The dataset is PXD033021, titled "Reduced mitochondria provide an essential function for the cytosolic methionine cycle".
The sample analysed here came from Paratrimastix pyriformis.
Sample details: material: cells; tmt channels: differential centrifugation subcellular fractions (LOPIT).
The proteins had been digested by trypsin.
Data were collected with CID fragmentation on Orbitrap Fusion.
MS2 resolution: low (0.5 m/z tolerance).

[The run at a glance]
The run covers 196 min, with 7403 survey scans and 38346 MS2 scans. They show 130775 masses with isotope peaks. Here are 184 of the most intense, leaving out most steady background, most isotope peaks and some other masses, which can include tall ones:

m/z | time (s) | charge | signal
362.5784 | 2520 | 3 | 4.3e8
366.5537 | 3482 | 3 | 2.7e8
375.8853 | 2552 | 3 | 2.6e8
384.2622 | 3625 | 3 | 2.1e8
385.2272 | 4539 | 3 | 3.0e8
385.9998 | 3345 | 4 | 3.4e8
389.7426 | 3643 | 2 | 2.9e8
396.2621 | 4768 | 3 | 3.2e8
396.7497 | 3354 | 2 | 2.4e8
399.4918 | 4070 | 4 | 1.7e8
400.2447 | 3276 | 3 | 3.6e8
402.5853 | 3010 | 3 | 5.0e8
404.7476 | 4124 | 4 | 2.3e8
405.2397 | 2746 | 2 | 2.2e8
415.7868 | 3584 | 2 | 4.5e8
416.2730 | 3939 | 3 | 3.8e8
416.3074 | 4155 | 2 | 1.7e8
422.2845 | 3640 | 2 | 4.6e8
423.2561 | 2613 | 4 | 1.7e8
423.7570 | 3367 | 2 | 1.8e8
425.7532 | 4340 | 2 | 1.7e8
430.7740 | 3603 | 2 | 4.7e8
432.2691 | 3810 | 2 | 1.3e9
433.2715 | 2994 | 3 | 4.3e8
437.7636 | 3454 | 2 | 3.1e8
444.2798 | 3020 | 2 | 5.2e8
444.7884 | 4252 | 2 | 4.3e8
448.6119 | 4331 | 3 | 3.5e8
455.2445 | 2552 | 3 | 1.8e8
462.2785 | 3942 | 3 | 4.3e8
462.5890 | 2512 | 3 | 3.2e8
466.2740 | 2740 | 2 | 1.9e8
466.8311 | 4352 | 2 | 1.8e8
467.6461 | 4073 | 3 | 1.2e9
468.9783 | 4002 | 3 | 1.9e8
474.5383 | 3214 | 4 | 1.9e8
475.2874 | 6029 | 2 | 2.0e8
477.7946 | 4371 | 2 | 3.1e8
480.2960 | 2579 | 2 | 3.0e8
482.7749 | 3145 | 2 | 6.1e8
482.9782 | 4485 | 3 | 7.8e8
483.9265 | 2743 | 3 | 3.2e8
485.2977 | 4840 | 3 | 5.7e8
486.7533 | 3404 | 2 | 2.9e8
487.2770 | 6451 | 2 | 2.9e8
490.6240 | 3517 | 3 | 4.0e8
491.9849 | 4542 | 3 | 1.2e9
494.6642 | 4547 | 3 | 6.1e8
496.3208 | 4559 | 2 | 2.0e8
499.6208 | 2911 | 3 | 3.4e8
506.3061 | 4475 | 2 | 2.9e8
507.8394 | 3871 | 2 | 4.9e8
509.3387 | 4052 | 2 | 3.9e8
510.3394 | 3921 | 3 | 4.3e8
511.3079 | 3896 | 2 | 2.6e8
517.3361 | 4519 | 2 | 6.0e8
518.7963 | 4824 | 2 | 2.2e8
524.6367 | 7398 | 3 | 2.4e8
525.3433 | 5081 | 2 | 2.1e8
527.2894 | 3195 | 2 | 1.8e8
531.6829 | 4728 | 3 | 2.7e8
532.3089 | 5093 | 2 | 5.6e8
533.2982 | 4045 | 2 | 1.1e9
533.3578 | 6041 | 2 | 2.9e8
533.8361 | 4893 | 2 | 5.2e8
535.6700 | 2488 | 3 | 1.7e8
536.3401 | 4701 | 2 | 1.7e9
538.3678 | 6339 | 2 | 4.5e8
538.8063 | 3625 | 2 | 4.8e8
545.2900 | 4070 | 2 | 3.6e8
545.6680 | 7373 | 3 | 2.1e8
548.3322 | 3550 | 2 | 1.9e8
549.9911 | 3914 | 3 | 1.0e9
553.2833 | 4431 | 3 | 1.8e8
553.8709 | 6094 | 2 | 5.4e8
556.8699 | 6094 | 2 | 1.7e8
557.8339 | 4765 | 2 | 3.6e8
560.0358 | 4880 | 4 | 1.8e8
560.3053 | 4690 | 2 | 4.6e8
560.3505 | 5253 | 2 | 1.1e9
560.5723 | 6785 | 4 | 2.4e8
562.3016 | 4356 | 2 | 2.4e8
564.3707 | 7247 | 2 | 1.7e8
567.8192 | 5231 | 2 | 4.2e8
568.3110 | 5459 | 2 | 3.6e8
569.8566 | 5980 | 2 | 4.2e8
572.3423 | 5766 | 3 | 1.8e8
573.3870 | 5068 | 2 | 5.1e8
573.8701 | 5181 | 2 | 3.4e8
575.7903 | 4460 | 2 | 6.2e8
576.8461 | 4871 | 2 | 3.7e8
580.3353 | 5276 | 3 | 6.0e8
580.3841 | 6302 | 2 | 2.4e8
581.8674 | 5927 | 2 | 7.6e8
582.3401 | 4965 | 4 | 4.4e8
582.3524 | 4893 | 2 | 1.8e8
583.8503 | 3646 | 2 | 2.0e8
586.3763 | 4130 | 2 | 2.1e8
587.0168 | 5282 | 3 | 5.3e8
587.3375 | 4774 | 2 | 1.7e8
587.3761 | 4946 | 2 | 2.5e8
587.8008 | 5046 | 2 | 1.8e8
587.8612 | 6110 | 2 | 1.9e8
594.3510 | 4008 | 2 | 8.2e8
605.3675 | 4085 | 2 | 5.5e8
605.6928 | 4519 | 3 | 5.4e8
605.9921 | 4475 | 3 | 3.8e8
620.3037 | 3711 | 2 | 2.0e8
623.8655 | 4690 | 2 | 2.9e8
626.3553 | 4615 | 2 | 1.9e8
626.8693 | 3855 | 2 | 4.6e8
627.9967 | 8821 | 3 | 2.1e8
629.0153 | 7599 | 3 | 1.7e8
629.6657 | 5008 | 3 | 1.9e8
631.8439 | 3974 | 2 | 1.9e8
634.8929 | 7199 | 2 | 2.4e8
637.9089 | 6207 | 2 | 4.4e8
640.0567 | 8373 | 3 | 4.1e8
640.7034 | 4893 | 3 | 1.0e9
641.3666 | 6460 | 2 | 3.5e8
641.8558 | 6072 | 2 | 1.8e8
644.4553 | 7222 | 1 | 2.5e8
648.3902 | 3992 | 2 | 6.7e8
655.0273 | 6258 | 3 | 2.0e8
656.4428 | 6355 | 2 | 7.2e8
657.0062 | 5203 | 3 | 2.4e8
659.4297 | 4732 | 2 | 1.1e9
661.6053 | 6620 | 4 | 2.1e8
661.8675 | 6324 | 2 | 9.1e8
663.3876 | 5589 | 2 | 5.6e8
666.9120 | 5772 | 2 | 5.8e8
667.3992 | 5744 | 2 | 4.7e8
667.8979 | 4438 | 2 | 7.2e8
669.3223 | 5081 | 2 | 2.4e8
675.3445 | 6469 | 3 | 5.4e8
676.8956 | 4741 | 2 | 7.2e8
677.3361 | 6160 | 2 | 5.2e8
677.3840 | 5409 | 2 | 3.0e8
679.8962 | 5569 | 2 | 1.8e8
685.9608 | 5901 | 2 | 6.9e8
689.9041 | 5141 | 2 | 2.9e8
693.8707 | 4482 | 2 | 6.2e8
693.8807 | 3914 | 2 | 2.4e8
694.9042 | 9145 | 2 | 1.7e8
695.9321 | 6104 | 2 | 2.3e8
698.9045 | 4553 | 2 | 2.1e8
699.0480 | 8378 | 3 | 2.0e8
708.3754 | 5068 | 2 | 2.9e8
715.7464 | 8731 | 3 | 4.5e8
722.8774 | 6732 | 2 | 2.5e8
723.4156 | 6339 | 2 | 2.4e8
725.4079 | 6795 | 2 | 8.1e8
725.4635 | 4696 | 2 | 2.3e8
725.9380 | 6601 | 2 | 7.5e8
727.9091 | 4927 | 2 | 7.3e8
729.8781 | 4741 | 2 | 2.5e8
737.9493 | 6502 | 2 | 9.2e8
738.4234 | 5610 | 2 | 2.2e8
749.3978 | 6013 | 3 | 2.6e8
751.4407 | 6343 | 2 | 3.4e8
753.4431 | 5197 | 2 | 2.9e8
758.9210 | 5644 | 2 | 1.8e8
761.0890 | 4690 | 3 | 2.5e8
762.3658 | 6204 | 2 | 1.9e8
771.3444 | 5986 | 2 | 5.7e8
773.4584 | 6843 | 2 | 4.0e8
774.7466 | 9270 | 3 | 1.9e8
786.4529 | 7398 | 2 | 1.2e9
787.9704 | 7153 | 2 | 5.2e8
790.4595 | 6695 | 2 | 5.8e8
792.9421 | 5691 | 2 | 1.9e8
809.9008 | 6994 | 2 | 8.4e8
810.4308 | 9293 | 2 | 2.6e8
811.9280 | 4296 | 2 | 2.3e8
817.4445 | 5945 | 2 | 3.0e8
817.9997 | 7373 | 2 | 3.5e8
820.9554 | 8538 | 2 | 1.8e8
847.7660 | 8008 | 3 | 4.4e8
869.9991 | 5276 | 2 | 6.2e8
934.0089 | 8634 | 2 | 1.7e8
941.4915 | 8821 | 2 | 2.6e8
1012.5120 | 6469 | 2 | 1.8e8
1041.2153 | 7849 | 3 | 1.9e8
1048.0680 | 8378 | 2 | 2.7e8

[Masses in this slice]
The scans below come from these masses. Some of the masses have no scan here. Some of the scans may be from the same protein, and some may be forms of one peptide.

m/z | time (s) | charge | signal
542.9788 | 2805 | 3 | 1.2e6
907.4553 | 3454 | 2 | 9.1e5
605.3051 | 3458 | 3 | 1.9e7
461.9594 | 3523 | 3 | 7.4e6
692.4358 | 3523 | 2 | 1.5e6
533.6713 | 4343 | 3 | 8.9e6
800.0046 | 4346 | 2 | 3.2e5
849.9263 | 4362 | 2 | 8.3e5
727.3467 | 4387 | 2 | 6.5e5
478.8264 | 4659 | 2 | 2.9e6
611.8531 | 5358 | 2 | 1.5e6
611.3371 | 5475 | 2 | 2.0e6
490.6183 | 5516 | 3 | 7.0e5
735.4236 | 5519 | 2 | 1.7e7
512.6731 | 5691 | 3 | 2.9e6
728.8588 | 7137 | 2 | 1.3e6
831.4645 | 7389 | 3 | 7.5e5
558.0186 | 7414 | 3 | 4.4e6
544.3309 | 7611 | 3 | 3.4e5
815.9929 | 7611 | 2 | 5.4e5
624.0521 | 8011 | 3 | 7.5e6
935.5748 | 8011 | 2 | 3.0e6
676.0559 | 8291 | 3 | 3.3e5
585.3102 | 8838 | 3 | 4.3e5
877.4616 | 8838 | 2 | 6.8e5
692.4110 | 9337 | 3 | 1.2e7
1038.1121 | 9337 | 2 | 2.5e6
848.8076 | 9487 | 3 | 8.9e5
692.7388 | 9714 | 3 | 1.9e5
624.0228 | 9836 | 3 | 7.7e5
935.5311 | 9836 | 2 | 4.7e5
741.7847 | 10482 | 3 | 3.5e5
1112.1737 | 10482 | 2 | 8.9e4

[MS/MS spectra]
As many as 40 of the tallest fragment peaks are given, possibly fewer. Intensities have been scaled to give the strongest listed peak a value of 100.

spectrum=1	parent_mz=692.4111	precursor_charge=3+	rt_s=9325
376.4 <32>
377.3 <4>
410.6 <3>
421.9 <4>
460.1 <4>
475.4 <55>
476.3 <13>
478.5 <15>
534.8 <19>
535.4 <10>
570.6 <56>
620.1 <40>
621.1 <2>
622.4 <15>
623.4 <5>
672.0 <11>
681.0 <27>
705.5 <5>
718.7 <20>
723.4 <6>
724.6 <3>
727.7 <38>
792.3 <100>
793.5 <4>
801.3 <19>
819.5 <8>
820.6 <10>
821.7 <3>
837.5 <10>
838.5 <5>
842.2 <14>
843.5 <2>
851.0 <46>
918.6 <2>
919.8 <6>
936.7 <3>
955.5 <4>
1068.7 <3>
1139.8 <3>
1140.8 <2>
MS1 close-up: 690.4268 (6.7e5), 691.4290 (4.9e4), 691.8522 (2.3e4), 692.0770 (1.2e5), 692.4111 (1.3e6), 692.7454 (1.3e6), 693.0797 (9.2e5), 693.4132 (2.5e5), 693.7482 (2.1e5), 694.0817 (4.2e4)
First choice: [TMT6plex]-SEPDLALLAVNTFVK[TMT6plex] (0.99)
Source protein: Adaptor protein complex 1/2 (AP-1/2) (PAPYR_2423, A0ABQ8UQC8)
Peak identities:
* 376.4 = y1
* 377.3 = y1 M+1
* 475.4 = y2
* 476.3 = y2 M+1
* 478.5 = b7^2
* 534.8 = b8^2
* 570.6 = b9^2
* 620.1 = b10^2
* 622.4 = y3
* 623.4 = y3 M+1
* 705.5 = y4-H2O
* 723.4 = y4
* 724.6 = y4 M+1
* 727.7 = b12^2
* 801.3 = b13^2
* 819.5 = y5-H2O
* 837.5 = y5
* 838.5 = y5 M+1
* 851.0 = b14^2
* 918.6 = y6-H2O
* 955.5 = b7
* 1068.7 = b8

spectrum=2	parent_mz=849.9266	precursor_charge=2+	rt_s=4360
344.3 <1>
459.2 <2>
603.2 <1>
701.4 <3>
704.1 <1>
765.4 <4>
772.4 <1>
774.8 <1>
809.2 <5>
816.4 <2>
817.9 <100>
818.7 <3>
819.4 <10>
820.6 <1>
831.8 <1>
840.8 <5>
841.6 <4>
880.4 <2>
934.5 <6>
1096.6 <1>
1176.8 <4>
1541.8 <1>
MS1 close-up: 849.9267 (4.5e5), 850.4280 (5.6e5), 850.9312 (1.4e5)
First choice: [TMT6plex]-NMQTDDLEM[Oxidation]K[TMT6plex] (0.99)
Source protein: Adaptor protein complex 1/2 (AP-1/2) (PAPYR_2423, A0ABQ8UQC8)
Peak identities:
* 344.3 = b1
* 765.4 = y4
* 819.4 = b5
* 820.6 = b5 M+1
* 840.8 = parent-H2O^2
* 880.4 = y5
* 934.5 = b6
* 1176.8 = b8

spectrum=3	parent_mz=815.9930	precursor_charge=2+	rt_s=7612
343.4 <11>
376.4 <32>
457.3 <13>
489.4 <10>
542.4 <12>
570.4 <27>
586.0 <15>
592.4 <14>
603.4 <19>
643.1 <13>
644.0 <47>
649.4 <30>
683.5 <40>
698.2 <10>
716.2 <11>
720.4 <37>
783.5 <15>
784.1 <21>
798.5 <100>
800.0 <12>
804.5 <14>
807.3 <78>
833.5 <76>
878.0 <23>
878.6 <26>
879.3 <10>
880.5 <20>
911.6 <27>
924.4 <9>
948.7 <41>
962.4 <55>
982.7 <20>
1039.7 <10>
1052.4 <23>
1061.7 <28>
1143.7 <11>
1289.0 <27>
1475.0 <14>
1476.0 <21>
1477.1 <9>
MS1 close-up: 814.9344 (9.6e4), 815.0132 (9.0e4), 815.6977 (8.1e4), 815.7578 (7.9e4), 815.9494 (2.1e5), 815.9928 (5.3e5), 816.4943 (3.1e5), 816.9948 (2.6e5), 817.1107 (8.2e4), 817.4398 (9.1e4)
First choice: [TMT6plex]-LNLIDLAGSEK[TMT6plex] (0.99)
Source protein: DNA helicase (PAPYR_892, A0ABQ8UX00)
Peak identities:
* 343.4 = b1
* 376.4 = y1
* 457.3 = b2
* 542.4 = a3
* 570.4 = b3
* 592.4 = y3
* 649.4 = y4
* 683.5 = b4
* 720.4 = y5
* 798.5 = b5
* 807.3 = parent-H2O^2
* 833.5 = y6
* 911.6 = b6
* 948.7 = y7
* 982.7 = b7
* 1039.7 = b8
* 1061.7 = y8
* 1289.0 = y10

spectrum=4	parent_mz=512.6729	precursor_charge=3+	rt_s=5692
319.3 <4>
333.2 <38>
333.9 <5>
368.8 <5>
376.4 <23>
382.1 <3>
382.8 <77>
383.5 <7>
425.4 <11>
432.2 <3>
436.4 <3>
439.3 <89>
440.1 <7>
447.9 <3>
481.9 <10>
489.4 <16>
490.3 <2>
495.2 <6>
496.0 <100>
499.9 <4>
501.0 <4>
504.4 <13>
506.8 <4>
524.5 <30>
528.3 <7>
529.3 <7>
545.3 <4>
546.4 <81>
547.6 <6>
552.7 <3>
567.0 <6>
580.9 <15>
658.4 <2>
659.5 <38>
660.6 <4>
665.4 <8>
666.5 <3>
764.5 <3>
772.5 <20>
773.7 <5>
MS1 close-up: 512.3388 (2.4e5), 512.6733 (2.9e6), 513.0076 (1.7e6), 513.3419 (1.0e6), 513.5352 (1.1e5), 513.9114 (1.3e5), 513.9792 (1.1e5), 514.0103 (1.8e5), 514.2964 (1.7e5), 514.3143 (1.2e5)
First choice: [TMT6plex]-QVAHVILGLK[TMT6plex] (0.99)
Source protein: DNA helicase (PAPYR_892, A0ABQ8UX00)
Peak identities:
* 333.2 = b4^2
* 376.4 = y1
* 382.8 = b5^2
* 436.4 = y6^2
* 439.3 = b6^2 or b2-H2O
* 489.4 = y2
* 490.3 = y2 M+1
* 496.0 = b7^2
* 524.5 = b8^2
* 528.3 = b3
* 546.4 = y3
* 547.6 = y3 M+1
* 580.9 = b9^2
* 659.5 = y4
* 660.6 = y4 M+1
* 665.4 = b4
* 666.5 = b4 M+1
* 764.5 = b5
* 772.5 = y5
* 773.7 = y5 M+1

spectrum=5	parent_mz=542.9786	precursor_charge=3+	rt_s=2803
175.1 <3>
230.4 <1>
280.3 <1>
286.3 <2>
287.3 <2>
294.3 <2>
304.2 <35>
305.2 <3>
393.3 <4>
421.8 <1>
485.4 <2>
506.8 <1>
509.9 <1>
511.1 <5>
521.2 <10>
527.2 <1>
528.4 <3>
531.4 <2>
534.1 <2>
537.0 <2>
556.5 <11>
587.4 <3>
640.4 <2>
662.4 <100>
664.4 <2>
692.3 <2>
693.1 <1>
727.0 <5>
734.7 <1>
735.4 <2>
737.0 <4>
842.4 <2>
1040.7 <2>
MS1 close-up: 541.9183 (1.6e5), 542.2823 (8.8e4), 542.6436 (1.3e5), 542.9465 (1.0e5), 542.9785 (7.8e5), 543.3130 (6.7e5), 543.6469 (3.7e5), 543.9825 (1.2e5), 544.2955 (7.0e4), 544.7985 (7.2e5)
First choice: [TMT6plex]-K[TMT6plex]PTPSAAPDER (0.99)
Source protein: Zinc finger protein (PAPYR_801, A0ABQ8UUI6)
Peak identities:
* 175.1 = y1
* 304.2 = y2
* 393.3 = b3^2
* 485.4 = b5^2
* 521.2 = y10^2 or b6^2
* 556.5 = b7^2
* 662.4 = b9^2
* 727.0 = b10^2
* 842.4 = y8
* 1040.7 = b6

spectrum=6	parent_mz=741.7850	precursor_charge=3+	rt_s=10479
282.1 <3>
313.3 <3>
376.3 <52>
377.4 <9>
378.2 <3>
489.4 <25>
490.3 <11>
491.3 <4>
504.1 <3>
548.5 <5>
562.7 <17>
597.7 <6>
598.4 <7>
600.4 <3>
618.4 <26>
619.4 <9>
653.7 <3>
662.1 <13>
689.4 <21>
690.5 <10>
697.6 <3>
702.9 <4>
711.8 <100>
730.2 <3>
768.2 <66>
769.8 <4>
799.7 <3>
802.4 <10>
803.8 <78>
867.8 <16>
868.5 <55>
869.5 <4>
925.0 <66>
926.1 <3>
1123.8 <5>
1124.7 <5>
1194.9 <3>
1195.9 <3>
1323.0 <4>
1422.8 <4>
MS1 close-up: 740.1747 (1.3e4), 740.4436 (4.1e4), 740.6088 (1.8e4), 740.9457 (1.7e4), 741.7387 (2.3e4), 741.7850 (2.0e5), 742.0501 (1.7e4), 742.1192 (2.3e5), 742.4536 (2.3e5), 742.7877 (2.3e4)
First choice: [TMT6plex]-LLVEDPNIAQVLAELK[TMT6plex] (0.99)
Source protein: Adaptor protein complex 1/2 (AP-1/2) (PAPYR_2423, A0ABQ8UQC8)
Peak identities:
* 376.3 = y1
* 377.4 = y1 M+1
* 489.4 = y2
* 490.3 = y2 M+1
* 562.7 = b8^2
* 600.4 = y3-H2O
* 618.4 = y3
* 619.4 = y3 M+1
* 662.1 = b10^2
* 689.4 = y4
* 690.5 = y4 M+1
* 711.8 = b11^2
* 768.2 = b12^2
* 799.7 = b5
* 802.4 = y5
* 803.8 = b13^2
* 867.8 = b14^2
* 925.0 = b15^2
* 1123.8 = b8
* 1194.9 = b9
* 1195.9 = b9 M+1
* 1323.0 = b10

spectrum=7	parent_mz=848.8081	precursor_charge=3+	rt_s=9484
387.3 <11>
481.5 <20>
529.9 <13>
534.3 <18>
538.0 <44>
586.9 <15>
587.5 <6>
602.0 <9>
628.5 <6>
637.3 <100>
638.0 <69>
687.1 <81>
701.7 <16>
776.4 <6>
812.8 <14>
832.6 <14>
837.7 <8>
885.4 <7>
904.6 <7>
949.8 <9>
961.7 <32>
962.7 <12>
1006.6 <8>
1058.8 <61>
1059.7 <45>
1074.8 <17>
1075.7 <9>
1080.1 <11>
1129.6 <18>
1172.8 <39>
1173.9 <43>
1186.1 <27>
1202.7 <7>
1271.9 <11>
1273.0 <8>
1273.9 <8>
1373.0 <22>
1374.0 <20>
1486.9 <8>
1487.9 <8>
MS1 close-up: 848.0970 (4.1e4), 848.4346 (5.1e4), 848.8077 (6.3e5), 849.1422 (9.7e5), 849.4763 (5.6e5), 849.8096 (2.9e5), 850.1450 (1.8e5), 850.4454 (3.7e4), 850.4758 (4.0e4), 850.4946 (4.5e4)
First choice: [TMT6plex]-SVATLMEIQAVNPGQEIFVIR (0.99)
Source protein: Adaptor protein complex 1/2 (AP-1/2) (PAPYR_2423, A0ABQ8UQC8)
Peak identities:
* 387.3 = y3
* 481.5 = y8^2 or b7^2
* 529.9 = y9^2
* 538.0 = b8^2
* 586.9 = y10^2
* 602.0 = b9^2
* 628.5 = b10-H2O^2
* 637.3 = b10^2
* 687.1 = b11^2
* 701.7 = b5
* 832.6 = b6
* 885.4 = b15^2
* 904.6 = y7
* 949.8 = b16^2
* 961.7 = y8 or b7
* 1058.8 = y9
* 1059.7 = y9 M+1
* 1074.8 = b8
* 1075.7 = b8 M+1
* 1080.1 = b18^2
* 1172.8 = y10
* 1186.1 = b20^2
* 1202.7 = b9
* 1271.9 = y11
* 1273.0 = y11 M+1
* 1273.9 = b10
* 1373.0 = b11
* 1374.0 = b11 M+1
* 1486.9 = b12
* 1487.9 = b12 M+1

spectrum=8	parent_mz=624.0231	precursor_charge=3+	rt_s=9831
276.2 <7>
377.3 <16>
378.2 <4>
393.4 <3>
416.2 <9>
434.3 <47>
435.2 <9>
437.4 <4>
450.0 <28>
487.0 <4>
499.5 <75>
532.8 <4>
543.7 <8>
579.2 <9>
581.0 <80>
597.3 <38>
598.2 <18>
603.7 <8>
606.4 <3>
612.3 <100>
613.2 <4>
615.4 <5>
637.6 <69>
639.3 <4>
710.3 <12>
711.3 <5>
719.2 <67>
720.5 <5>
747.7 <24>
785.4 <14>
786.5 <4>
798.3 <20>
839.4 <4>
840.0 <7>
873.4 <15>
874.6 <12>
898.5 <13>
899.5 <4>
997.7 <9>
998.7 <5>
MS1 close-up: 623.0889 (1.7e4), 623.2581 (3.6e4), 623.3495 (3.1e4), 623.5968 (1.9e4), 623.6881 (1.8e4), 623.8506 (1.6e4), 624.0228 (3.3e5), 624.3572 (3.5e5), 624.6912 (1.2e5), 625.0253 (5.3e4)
First choice: [TMT6plex]-VEDLVIVYLYGTTR (0.99)
Source protein: Adaptor protein complex 1/2 (AP-1/2) (PAPYR_2423, A0ABQ8UQC8)
Peak identities:
* 276.2 = y2
* 377.3 = y3
* 378.2 = y3 M+1
* 416.2 = y4-H2O
* 434.3 = y4
* 435.2 = y4 M+1
* 437.4 = y7^2
* 450.0 = b6^2
* 487.0 = y8^2
* 499.5 = b7^2
* 579.2 = y5-H2O
* 581.0 = b8^2
* 597.3 = y5
* 598.2 = y5 M+1
* 637.6 = b9^2
* 710.3 = y6
* 711.3 = y6 M+1
* 719.2 = b10^2
* 747.7 = b11^2
* 785.4 = b5
* 786.5 = b5 M+1
* 798.3 = b12^2
* 839.4 = b13-H2O^2
* 873.4 = y7
* 898.5 = b6
* 899.5 = b6 M+1
* 997.7 = b7
* 998.7 = b7 M+1

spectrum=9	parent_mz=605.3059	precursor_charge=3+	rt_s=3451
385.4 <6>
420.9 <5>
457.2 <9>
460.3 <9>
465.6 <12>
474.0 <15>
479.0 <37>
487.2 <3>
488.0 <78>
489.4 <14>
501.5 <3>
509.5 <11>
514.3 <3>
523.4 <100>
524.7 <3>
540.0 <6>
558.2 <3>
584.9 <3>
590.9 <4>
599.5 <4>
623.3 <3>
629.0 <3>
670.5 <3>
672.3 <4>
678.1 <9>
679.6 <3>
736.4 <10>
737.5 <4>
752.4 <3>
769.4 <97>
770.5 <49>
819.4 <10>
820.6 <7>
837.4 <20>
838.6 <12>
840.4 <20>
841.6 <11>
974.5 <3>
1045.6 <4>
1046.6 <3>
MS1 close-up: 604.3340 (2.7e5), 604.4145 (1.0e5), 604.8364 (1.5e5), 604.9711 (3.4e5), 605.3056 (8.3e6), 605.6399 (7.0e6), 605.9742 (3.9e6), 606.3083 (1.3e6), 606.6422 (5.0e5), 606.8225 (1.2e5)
First choice: [TMT6plex]-DDYITHAPNTPQGR (0.99)
Source protein: F-actin-capping protein subunit beta (PAPYR_4330, A0ABQ8UK54)
Peak identities:
* 385.4 = y7^2
* 420.9 = y8^2
* 457.2 = y4
* 460.3 = b2
* 488.0 = b6^2
* 489.4 = y9^2
* 514.3 = b7-H2O^2
* 523.4 = b7^2
* 540.0 = y10^2
* 558.2 = y5
* 623.3 = b3
* 629.0 = b9^2
* 672.3 = y6
* 678.1 = y12^2
* 679.6 = b10^2
* 736.4 = b4
* 737.5 = b4 M+1
* 752.4 = y7-NH3
* 769.4 = y7
* 770.5 = y7 M+1
* 819.4 = b5-H2O
* 837.4 = b5
* 838.6 = b5 M+1
* 840.4 = y8
* 841.6 = y8 M+1
* 974.5 = b6
* 1045.6 = b7
* 1046.6 = b7 M+1

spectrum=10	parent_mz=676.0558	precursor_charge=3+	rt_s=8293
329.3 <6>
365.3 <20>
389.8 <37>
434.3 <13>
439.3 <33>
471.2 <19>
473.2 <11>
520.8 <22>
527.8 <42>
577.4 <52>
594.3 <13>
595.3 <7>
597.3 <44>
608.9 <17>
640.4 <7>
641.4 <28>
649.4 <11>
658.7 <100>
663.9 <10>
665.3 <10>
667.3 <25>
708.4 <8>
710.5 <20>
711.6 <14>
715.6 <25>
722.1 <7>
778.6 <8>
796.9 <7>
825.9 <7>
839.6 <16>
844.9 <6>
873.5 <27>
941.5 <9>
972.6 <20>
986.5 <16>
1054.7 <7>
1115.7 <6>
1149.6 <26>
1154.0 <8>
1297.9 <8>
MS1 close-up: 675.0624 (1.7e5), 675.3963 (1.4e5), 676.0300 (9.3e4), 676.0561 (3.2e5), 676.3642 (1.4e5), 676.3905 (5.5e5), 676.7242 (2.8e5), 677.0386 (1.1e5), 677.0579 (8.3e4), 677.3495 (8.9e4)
Relative to scan 8, the neutral mass is about 156.10 Da heavier. Shared peaks include that scan's y4, y5, y6 and y7. Moved by the same mass, divided by the ion's charge: scan 8's b5 to 941.5 (b6 here), b6 to 1054.7 (b7 here), b6^2 to 527.8 (b7^2 here), b7^2 to 577.4 (b8^2 here), b8^2 to 658.7 (b9^2 here).
First choice: [TMT6plex]-RVEDLVIVYLYGTTR (0.99)
Source protein: Adaptor protein complex 1/2 (AP-1/2) (PAPYR_2423, A0ABQ8UQC8)
Peak identities:
* 365.3 = b4^2
* 434.3 = y4
* 471.2 = b6^2
* 527.8 = b7^2
* 577.4 = b8^2
* 597.3 = y5
* 640.4 = y11-H2O^2
* 649.4 = y11^2
* 658.7 = b9^2
* 710.5 = y6
* 715.6 = b10^2
* 796.9 = b11^2
* 825.9 = b12^2
* 873.5 = y7
* 941.5 = b6
* 972.6 = y8
* 1054.7 = b7
* 1297.9 = y11

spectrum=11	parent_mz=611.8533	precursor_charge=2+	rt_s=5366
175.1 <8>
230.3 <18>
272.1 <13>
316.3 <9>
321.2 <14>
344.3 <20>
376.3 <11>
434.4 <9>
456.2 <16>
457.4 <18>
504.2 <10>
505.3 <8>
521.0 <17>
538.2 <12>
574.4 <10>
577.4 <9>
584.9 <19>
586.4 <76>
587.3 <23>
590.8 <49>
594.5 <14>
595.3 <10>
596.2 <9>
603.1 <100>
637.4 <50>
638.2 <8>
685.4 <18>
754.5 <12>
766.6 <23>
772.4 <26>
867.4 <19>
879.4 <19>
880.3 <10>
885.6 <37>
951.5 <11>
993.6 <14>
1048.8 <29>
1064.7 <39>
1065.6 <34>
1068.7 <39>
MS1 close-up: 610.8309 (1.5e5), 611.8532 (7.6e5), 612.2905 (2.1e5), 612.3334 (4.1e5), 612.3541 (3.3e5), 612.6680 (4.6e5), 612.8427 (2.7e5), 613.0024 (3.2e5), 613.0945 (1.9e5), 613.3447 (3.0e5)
First choice: [TMT6plex]-NLEVSLYR (0.99)
Source protein: EGF-like domain-containing protein (PAPYR_1514, A0ABQ8UW96)
Peak identities:
* 175.1 = y1
* 316.3 = a1
* 321.2 = y2-NH3
* 344.3 = b1
* 434.4 = y3-NH3
* 457.4 = b2
* 538.2 = y4
* 586.4 = b3
* 587.3 = b3 M+1
* 603.1 = parent-H2O^2
* 637.4 = y5
* 638.2 = y5 M+1
* 685.4 = b4
* 754.5 = b5-H2O
* 766.6 = y6
* 772.4 = b5
* 867.4 = b6-H2O
* 879.4 = y7
* 880.3 = y7 M+1
* 885.6 = b6
* 1048.8 = b7

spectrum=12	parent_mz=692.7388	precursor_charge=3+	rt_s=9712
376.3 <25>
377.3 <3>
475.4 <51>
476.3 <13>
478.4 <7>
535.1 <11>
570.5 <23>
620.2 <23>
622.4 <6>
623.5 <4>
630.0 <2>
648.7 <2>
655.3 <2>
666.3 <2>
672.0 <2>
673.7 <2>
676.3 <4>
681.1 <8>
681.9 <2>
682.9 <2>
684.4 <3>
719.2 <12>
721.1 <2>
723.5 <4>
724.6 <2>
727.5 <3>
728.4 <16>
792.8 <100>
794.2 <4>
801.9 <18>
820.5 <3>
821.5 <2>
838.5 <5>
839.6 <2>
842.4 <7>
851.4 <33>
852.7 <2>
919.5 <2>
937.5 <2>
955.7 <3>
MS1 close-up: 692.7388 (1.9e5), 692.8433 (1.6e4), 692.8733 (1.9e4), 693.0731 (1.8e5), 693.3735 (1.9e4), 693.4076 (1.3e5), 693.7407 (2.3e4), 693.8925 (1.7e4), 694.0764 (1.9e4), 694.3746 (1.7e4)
Against scan 1, the neutral mass is about 0.98 Da heavier. Recurring here: that scan's b8^2, b9^2, b10^2, b14^2, y1, y2, y3 and y4.
First choice: [TMT6plex]-SEPDLALLAVN[Deamidated]TFVK[TMT6plex] (0.80)
Source protein: Adaptor protein complex 1/2 (AP-1/2) (PAPYR_2423, A0ABQ8UQC8), if the peptide is right
Peak identities:
* 376.3 = y1
* 377.3 = y1 M+1
* 475.4 = y2
* 476.3 = y2 M+1
* 478.4 = b7^2
* 535.1 = b8^2
* 570.5 = b9^2
* 620.2 = b10^2
* 622.4 = y3
* 719.2 = b12-H2O^2
* 723.5 = y4
* 724.6 = y4 M+1
* 728.4 = b12^2
* 792.8 = b13-H2O^2
* 801.9 = b13^2
* 820.5 = y5-H2O
* 838.5 = y5
* 839.6 = y5 M+1
* 842.4 = b6
* 851.4 = b14^2
* 955.7 = b7

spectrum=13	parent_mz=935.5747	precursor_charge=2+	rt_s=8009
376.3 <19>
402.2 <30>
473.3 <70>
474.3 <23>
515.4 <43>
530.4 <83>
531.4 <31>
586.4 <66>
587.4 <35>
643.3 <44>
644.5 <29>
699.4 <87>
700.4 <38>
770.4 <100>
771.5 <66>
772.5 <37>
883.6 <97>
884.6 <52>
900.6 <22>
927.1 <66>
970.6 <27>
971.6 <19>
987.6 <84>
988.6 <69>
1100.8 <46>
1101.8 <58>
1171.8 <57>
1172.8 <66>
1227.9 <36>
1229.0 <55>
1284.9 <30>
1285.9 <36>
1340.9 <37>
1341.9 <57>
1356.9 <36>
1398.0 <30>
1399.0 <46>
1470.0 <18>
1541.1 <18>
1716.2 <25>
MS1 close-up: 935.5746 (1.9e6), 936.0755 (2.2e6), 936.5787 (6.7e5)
First choice: [TMT6plex]-TALALAISQELGPK[TMT6plex] (0.99)
Source protein: DNA helicase (PAPYR_892, A0ABQ8UX00)
Peak identities:
* 376.3 = y1
* 402.2 = b2
* 473.3 = y2
* 474.3 = y2 M+1
* 515.4 = b3
* 530.4 = y3
* 531.4 = y3 M+1
* 586.4 = b4
* 643.3 = y4
* 699.4 = b5
* 700.4 = b5 M+1
* 770.4 = b6
* 883.6 = b7
* 884.6 = b7 M+1
* 900.6 = y6
* 970.6 = b8
* 971.6 = b8 M+1
* 987.6 = y7
* 1100.8 = y8
* 1171.8 = y9
* 1227.9 = b10
* 1284.9 = y10
* 1340.9 = b11
* 1398.0 = b12

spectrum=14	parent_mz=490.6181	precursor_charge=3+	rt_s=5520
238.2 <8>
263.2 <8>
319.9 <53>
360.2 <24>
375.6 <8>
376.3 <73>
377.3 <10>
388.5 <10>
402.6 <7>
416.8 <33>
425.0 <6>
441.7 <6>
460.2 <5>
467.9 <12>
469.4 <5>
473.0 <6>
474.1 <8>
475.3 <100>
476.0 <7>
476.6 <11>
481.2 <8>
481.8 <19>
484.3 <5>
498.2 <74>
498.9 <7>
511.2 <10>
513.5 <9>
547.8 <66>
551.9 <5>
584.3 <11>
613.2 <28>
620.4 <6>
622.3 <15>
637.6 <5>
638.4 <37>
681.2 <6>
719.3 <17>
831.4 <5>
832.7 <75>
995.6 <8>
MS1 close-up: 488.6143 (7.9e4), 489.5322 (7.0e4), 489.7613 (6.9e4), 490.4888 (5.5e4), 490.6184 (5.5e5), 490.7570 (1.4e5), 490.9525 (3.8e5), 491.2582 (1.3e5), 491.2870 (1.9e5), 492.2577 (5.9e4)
First choice: [TMT6plex]-YNDPLYVK[TMT6plex] (0.99)
Source protein: Adaptor protein complex 1/2 (AP-1/2) (PAPYR_2423, A0ABQ8UQC8)
Peak identities:
* 238.2 = y2^2
* 319.9 = y3^2
* 360.2 = b4^2
* 376.3 = y1
* 377.3 = y1 M+1
* 416.8 = b5^2
* 425.0 = y5^2
* 475.3 = y2
* 498.2 = b6^2
* 547.8 = b7^2
* 620.4 = y3-H2O
* 622.3 = b3
* 638.4 = y3
* 719.3 = b4
* 995.6 = b6

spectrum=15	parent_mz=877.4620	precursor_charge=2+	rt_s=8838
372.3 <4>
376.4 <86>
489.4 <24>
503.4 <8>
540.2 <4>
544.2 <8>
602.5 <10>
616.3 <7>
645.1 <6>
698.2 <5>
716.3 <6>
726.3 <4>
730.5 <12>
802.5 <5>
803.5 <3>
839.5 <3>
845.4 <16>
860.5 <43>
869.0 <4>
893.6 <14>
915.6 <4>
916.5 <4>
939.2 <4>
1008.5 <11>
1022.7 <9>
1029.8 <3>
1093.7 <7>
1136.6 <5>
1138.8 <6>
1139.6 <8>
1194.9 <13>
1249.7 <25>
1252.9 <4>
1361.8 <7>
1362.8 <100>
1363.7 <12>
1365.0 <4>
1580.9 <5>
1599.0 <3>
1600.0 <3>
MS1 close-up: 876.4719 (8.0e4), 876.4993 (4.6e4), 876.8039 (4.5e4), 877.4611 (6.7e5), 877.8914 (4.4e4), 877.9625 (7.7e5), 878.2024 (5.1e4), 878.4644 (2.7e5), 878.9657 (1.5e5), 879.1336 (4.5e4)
First choice: [TMT6plex]-AAMIWILGEYSDR (0.90)
Source protein: Adaptor protein complex 1/2 (AP-1/2) (PAPYR_2423, A0ABQ8UQC8)
Peak identities:
* 372.3 = b2
* 503.4 = b3
* 540.2 = y4
* 616.3 = b4
* 726.3 = y6
* 802.5 = b5
* 803.5 = b5 M+1
* 839.5 = y7
* 915.6 = b6
* 1138.8 = y9

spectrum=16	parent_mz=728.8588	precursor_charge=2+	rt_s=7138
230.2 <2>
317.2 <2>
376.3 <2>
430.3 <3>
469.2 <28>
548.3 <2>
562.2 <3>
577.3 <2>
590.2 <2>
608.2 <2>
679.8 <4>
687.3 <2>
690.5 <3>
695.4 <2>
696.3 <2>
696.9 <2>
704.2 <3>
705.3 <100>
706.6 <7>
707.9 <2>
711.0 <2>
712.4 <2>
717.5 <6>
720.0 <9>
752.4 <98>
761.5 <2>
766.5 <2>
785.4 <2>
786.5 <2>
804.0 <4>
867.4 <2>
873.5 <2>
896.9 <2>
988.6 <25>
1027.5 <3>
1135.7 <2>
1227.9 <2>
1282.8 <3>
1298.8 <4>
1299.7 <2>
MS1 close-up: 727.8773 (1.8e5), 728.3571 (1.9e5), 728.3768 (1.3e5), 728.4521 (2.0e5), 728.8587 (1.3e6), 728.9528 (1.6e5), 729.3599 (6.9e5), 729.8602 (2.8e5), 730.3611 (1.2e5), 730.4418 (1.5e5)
First choice: [TMT6plex]-SIC[Carbamidomethyl]DPADFFR (0.99)
Source protein: EGF-like domain-containing protein (PAPYR_1514, A0ABQ8UW96)
Peak identities:
* 430.3 = b2
* 469.2 = y3
* 590.2 = b3
* 705.3 = b4
* 720.0 = parent-H2O^2
* 752.4 = y6
* 873.5 = b6
* 988.6 = b7
* 1027.5 = y8
* 1135.7 = b8
* 1282.8 = b9

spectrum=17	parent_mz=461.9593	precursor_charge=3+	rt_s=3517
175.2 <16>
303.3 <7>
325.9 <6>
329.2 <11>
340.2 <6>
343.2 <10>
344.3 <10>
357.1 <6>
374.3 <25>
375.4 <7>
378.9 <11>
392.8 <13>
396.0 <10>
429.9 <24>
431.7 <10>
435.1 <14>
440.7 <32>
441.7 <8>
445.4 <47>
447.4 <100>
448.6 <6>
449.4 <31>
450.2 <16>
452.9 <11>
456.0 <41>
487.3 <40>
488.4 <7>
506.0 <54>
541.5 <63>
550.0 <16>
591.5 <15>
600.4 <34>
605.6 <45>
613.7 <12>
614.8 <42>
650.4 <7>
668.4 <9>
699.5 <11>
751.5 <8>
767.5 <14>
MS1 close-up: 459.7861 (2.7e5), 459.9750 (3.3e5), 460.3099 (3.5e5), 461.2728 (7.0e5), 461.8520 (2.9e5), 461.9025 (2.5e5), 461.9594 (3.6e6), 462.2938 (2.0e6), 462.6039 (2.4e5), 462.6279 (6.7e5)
First choice: [TMT6plex]-RPTTVLLAQR (0.99)
Source protein: Adaptor protein complex 1/2 (AP-1/2) (PAPYR_2423, A0ABQ8UQC8)
Peak identities:
* 175.2 = y1
* 303.3 = y2
* 343.2 = b4^2
* 357.1 = y3-NH3
* 374.3 = y3
* 375.4 = y3 M+1
* 392.8 = b5^2
* 449.4 = b6^2
* 456.0 = parent-H2O^3
* 487.3 = y4
* 488.4 = y4 M+1
* 506.0 = b7^2
* 541.5 = b8^2
* 600.4 = y5
* 605.6 = b9^2
* 668.4 = b4-NH3
* 699.5 = y6
* 767.5 = b5-NH3

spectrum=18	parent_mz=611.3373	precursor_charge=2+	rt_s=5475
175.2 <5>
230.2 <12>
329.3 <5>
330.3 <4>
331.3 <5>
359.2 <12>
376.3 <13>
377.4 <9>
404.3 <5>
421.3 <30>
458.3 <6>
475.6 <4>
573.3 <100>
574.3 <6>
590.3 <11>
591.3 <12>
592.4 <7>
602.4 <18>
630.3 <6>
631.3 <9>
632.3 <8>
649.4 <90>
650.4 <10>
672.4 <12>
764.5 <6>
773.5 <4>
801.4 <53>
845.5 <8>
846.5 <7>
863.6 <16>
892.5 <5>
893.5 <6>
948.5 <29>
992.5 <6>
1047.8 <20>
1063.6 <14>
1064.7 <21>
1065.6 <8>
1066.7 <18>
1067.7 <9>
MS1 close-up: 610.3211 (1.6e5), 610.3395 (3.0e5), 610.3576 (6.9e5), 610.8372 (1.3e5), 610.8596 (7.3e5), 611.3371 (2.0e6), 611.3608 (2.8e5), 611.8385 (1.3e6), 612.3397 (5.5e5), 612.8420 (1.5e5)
First choice: [TMT6plex]-EVDVEFVR (0.99)
Source protein: Adaptor protein complex 1/2 (AP-1/2) (PAPYR_2423, A0ABQ8UQC8)
Peak identities:
* 175.2 = y1
* 331.3 = a1
* 359.2 = b1
* 404.3 = y3-NH3
* 421.3 = y3
* 458.3 = b2
* 573.3 = b3
* 574.3 = b3 M+1
* 602.4 = parent-H2O^2
* 631.3 = y5-H2O
* 649.4 = y5
* 650.4 = y5 M+1
* 672.4 = b4
* 764.5 = y6
* 773.5 = a5
* 801.4 = b5
* 845.5 = y7-H2O
* 863.6 = y7
* 948.5 = b6

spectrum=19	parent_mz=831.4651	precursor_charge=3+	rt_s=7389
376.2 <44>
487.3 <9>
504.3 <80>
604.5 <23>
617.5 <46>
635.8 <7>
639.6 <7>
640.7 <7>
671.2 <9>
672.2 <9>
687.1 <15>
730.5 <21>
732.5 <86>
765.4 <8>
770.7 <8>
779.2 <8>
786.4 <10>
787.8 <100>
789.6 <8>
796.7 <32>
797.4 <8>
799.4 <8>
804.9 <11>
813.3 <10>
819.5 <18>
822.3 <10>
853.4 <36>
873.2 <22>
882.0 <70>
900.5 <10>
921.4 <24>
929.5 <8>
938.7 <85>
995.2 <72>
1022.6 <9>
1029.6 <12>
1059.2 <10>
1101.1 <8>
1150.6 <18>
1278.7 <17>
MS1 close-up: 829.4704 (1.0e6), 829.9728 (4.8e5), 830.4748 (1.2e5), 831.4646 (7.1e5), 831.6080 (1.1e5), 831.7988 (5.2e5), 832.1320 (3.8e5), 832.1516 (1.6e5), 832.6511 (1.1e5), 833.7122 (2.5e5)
First choice: [TMT6plex]-AELQSYTQGANAEIGLLQK[TMT6plex] (0.99)
Source protein: DNA helicase (PAPYR_892, A0ABQ8UX00)
Peak identities:
* 376.2 = y1
* 487.3 = y2-NH3
* 504.3 = y2
* 604.5 = b9^2
* 617.5 = y3
* 671.2 = b4
* 730.5 = y4
* 732.5 = b12^2
* 786.4 = y13^2
* 787.8 = y5
* 796.7 = b13^2
* 853.4 = b14^2
* 873.2 = b15-H2O^2
* 882.0 = b15^2
* 900.5 = y6
* 921.4 = b6
* 929.5 = b16-H2O^2
* 938.7 = b16^2
* 995.2 = b17^2
* 1022.6 = b7
* 1029.6 = y7
* 1059.2 = b18^2
* 1150.6 = b8
* 1278.7 = b10

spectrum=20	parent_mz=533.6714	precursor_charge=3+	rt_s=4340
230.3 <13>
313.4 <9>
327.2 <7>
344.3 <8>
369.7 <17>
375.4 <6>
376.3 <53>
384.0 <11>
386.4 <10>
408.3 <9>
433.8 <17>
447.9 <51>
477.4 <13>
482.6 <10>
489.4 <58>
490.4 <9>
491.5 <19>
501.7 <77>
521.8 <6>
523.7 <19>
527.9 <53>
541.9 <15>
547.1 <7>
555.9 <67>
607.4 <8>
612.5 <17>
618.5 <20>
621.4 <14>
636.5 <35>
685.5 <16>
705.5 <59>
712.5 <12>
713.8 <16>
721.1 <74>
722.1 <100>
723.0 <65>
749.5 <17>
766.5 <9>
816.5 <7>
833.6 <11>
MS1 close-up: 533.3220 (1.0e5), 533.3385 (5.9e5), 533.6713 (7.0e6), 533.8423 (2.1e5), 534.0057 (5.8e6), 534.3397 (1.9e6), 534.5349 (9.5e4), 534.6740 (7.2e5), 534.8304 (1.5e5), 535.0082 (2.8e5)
First choice: [TMT6plex]-RPGLLQSEIK[TMT6plex] (0.99)
Source protein: Adaptor protein complex 1/2 (AP-1/2) (PAPYR_2423, A0ABQ8UQC8)
Peak identities:
* 327.2 = b4^2
* 376.3 = y1
* 384.0 = b5^2
* 386.4 = b1
* 447.9 = b6^2
* 489.4 = y2
* 490.4 = y2 M+1
* 491.5 = b7^2
* 527.9 = parent-H2O^3
* 547.1 = b8-H2O^2
* 555.9 = b8^2
* 607.4 = y9^2
* 612.5 = b9^2
* 618.5 = y3
* 636.5 = b4-NH3
* 705.5 = y4
* 766.5 = b5
* 816.5 = y5-NH3
* 833.6 = y5

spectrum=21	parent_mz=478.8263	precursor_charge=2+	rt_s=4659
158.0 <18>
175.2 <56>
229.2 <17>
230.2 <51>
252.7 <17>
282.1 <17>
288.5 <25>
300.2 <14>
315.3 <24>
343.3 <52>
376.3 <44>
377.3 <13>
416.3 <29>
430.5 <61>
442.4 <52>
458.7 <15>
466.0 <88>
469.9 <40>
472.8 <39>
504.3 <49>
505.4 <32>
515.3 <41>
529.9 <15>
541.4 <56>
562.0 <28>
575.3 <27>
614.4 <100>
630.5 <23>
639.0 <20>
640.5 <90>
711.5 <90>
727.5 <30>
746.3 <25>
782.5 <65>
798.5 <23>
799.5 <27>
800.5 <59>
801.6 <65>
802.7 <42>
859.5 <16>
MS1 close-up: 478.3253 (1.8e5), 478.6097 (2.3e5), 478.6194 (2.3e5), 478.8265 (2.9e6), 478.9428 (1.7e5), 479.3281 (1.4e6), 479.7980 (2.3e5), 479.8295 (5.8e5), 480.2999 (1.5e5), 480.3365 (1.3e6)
First choice: [TMT6plex]-LVVVAAR (0.95)
Source protein: SET domain-containing protein (PAPYR_1816, A0ABQ8UWG2)
Peak identities:
* 158.0 = y1-NH3
* 175.2 = y1
* 229.2 = y2-NH3
* 300.2 = y3-NH3
* 315.3 = a1
* 343.3 = b1
* 416.3 = y4
* 442.4 = b2
* 469.9 = parent-H2O^2
* 515.3 = y5
* 541.4 = b3
* 614.4 = y6
* 640.5 = b4
* 711.5 = b5
* 782.5 = b6

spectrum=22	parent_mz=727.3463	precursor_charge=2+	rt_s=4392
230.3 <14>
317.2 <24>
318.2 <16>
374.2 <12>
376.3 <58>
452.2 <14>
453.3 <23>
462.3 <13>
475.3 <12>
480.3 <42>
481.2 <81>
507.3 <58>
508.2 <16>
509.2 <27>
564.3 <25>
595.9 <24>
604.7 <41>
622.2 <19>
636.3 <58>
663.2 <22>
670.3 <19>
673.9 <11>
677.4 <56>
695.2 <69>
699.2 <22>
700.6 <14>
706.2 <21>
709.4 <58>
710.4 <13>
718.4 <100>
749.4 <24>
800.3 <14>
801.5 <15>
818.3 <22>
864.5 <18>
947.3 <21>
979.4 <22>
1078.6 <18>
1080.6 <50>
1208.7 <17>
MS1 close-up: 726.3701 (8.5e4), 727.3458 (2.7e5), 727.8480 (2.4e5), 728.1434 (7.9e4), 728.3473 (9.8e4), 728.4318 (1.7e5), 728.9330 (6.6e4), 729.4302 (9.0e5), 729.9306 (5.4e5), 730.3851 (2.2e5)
First choice: NMQTDDLEMK[TMT6plex] (0.99)
Source protein: Adaptor protein complex 1/2 (AP-1/2) (PAPYR_2423, A0ABQ8UQC8)
Peak identities:
* 374.2 = b3
* 376.3 = y1
* 475.3 = b4
* 481.2 = y6-H2O^2
* 507.3 = y2
* 508.2 = y2 M+1
* 595.9 = y8-H2O^2
* 604.7 = y8^2
* 636.3 = y3
* 670.3 = y9^2
* 718.4 = parent-H2O^2
* 749.4 = y4
* 800.3 = b7-H2O
* 818.3 = b7
* 864.5 = y5
* 947.3 = b8
* 979.4 = y6
* 1080.6 = y7

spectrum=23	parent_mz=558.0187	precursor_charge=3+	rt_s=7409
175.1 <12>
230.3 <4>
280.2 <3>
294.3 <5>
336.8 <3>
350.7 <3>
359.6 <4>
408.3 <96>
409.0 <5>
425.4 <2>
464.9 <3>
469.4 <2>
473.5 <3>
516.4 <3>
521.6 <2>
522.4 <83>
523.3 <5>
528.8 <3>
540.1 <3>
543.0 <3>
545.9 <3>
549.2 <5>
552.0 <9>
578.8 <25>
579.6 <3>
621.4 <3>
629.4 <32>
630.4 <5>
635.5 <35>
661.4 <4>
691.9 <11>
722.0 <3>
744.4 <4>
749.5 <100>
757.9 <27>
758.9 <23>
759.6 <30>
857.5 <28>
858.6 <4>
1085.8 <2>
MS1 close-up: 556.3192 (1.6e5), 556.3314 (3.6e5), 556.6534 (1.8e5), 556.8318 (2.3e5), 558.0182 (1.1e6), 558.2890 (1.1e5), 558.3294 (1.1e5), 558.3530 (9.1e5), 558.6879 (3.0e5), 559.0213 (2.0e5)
First choice: [TMT6plex]-K[TMT6plex]LDLDLLLDR (0.99)
Source protein: Uncharacterized protein (PAPYR_8317, A0ABQ8UGH5)
Peak identities:
* 175.1 = y1
* 294.3 = b1^2
* 350.7 = b2^2
* 408.3 = b3^2
* 464.9 = b4^2
* 516.4 = y4
* 522.4 = b5^2
* 552.0 = parent-H2O^3
* 578.8 = b6^2
* 629.4 = y5
* 630.4 = y5 M+1
* 635.5 = b7^2
* 691.9 = b8^2
* 744.4 = y6
* 749.5 = b9^2
* 857.5 = y7
* 858.6 = y7 M+1
* 1085.8 = y9

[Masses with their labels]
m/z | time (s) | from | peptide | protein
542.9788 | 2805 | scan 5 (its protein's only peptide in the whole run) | [TMT6plex]-K[TMT6plex]PTPSAAPDER | Zinc finger protein (A0ABQ8UUI6) (rests on one peptide)
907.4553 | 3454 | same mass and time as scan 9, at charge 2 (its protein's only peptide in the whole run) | [TMT6plex]-DDYITHAPNTPQGR | F-actin-capping protein subunit beta (A0ABQ8UK54) (rests on one peptide)
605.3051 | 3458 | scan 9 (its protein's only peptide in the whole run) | [TMT6plex]-DDYITHAPNTPQGR | F-actin-capping protein subunit beta (A0ABQ8UK54) (rests on one peptide)
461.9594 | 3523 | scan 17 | [TMT6plex]-RPTTVLLAQR | Adaptor protein complex 1/2 (AP-1/2) (A0ABQ8UQC8)
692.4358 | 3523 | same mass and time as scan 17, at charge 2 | [TMT6plex]-RPTTVLLAQR | Adaptor protein complex 1/2 (AP-1/2) (A0ABQ8UQC8)
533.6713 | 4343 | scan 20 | [TMT6plex]-RPGLLQSEIK[TMT6plex] | Adaptor protein complex 1/2 (AP-1/2) (A0ABQ8UQC8)
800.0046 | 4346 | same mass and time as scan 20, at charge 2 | [TMT6plex]-RPGLLQSEIK[TMT6plex] | Adaptor protein complex 1/2 (AP-1/2) (A0ABQ8UQC8)
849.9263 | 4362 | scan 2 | [TMT6plex]-NMQTDDLEM[Oxidation]K[TMT6plex] | Adaptor protein complex 1/2 (AP-1/2) (A0ABQ8UQC8)
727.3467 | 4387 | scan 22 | NMQTDDLEMK[TMT6plex] | Adaptor protein complex 1/2 (AP-1/2) (A0ABQ8UQC8)
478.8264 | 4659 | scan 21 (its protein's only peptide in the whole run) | [TMT6plex]-LVVVAAR | SET domain-containing protein (A0ABQ8UWG2) (rests on one peptide)
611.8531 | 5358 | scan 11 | [TMT6plex]-NLEVSLYR | EGF-like domain-containing protein (A0ABQ8UW96)
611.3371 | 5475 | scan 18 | [TMT6plex]-EVDVEFVR | Adaptor protein complex 1/2 (AP-1/2) (A0ABQ8UQC8)
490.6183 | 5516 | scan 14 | [TMT6plex]-YNDPLYVK[TMT6plex] | Adaptor protein complex 1/2 (AP-1/2) (A0ABQ8UQC8)
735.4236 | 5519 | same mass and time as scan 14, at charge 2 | [TMT6plex]-YNDPLYVK[TMT6plex] | Adaptor protein complex 1/2 (AP-1/2) (A0ABQ8UQC8)
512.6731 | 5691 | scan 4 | [TMT6plex]-QVAHVILGLK[TMT6plex] | DNA helicase (A0ABQ8UX00)
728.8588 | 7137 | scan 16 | [TMT6plex]-SIC[Carbamidomethyl]DPADFFR | EGF-like domain-containing protein (A0ABQ8UW96)
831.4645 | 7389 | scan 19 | [TMT6plex]-AELQSYTQGANAEIGLLQK[TMT6plex] | DNA helicase (A0ABQ8UX00)
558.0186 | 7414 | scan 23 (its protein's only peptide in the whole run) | [TMT6plex]-K[TMT6plex]LDLDLLLDR | Uncharacterized protein (A0ABQ8UGH5) (rests on one peptide)
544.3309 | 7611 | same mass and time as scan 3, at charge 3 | [TMT6plex]-LNLIDLAGSEK[TMT6plex] | DNA helicase (A0ABQ8UX00)
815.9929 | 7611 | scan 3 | [TMT6plex]-LNLIDLAGSEK[TMT6plex] | DNA helicase (A0ABQ8UX00)
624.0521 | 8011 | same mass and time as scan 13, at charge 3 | [TMT6plex]-TALALAISQELGPK[TMT6plex] | DNA helicase (A0ABQ8UX00)
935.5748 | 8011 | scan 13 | [TMT6plex]-TALALAISQELGPK[TMT6plex] | DNA helicase (A0ABQ8UX00)
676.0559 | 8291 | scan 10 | [TMT6plex]-RVEDLVIVYLYGTTR | Adaptor protein complex 1/2 (AP-1/2) (A0ABQ8UQC8)
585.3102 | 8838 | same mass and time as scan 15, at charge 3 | [TMT6plex]-AAMIWILGEYSDR | Adaptor protein complex 1/2 (AP-1/2) (A0ABQ8UQC8)
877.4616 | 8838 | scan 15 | [TMT6plex]-AAMIWILGEYSDR | Adaptor protein complex 1/2 (AP-1/2) (A0ABQ8UQC8)
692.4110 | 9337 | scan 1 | [TMT6plex]-SEPDLALLAVNTFVK[TMT6plex] | Adaptor protein complex 1/2 (AP-1/2) (A0ABQ8UQC8)
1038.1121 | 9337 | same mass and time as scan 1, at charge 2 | [TMT6plex]-SEPDLALLAVNTFVK[TMT6plex] | Adaptor protein complex 1/2 (AP-1/2) (A0ABQ8UQC8)
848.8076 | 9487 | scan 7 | [TMT6plex]-SVATLMEIQAVNPGQEIFVIR | Adaptor protein complex 1/2 (AP-1/2) (A0ABQ8UQC8)
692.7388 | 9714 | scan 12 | [TMT6plex]-SEPDLALLAVN[Deamidated]TFVK[TMT6plex] (uncertain) | Adaptor protein complex 1/2 (AP-1/2) (A0ABQ8UQC8), if the peptide is right
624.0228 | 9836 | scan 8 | [TMT6plex]-VEDLVIVYLYGTTR | Adaptor protein complex 1/2 (AP-1/2) (A0ABQ8UQC8)
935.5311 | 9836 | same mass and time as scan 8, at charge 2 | [TMT6plex]-VEDLVIVYLYGTTR | Adaptor protein complex 1/2 (AP-1/2) (A0ABQ8UQC8)
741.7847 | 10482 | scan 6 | [TMT6plex]-LLVEDPNIAQVLAELK[TMT6plex] | Adaptor protein complex 1/2 (AP-1/2) (A0ABQ8UQC8)
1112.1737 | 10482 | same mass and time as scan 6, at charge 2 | [TMT6plex]-LLVEDPNIAQVLAELK[TMT6plex] | Adaptor protein complex 1/2 (AP-1/2) (A0ABQ8UQC8)

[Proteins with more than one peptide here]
- Scans 1, 2, 6, 7, 8, 10, 14, 15, 17, 18, 20 and 22: 11 peptides of Adaptor protein complex 1/2 (AP-1/2) (PAPYR_2423, A0ABQ8UQC8). These scans cover residues 58-67, 80-94, 181-201, 313-322, 328-335, 344-359, 364-371, 447-459, 696-705 and 873-887 of its 935 residues. Scan 12 may belong here too.
- Scans 3, 4, 13 and 19: 4 peptides of DNA helicase (PAPYR_892, A0ABQ8UX00). These scans cover residues 267-277, 543-561, 1318-1331 and 1408-1417 of its 1728 residues.
- Scans 11 and 16: 2 peptides of EGF-like domain-containing protein (PAPYR_1514, A0ABQ8UW96). These scans cover residues 1057-1066 and 1587-1594 of its 2427 residues.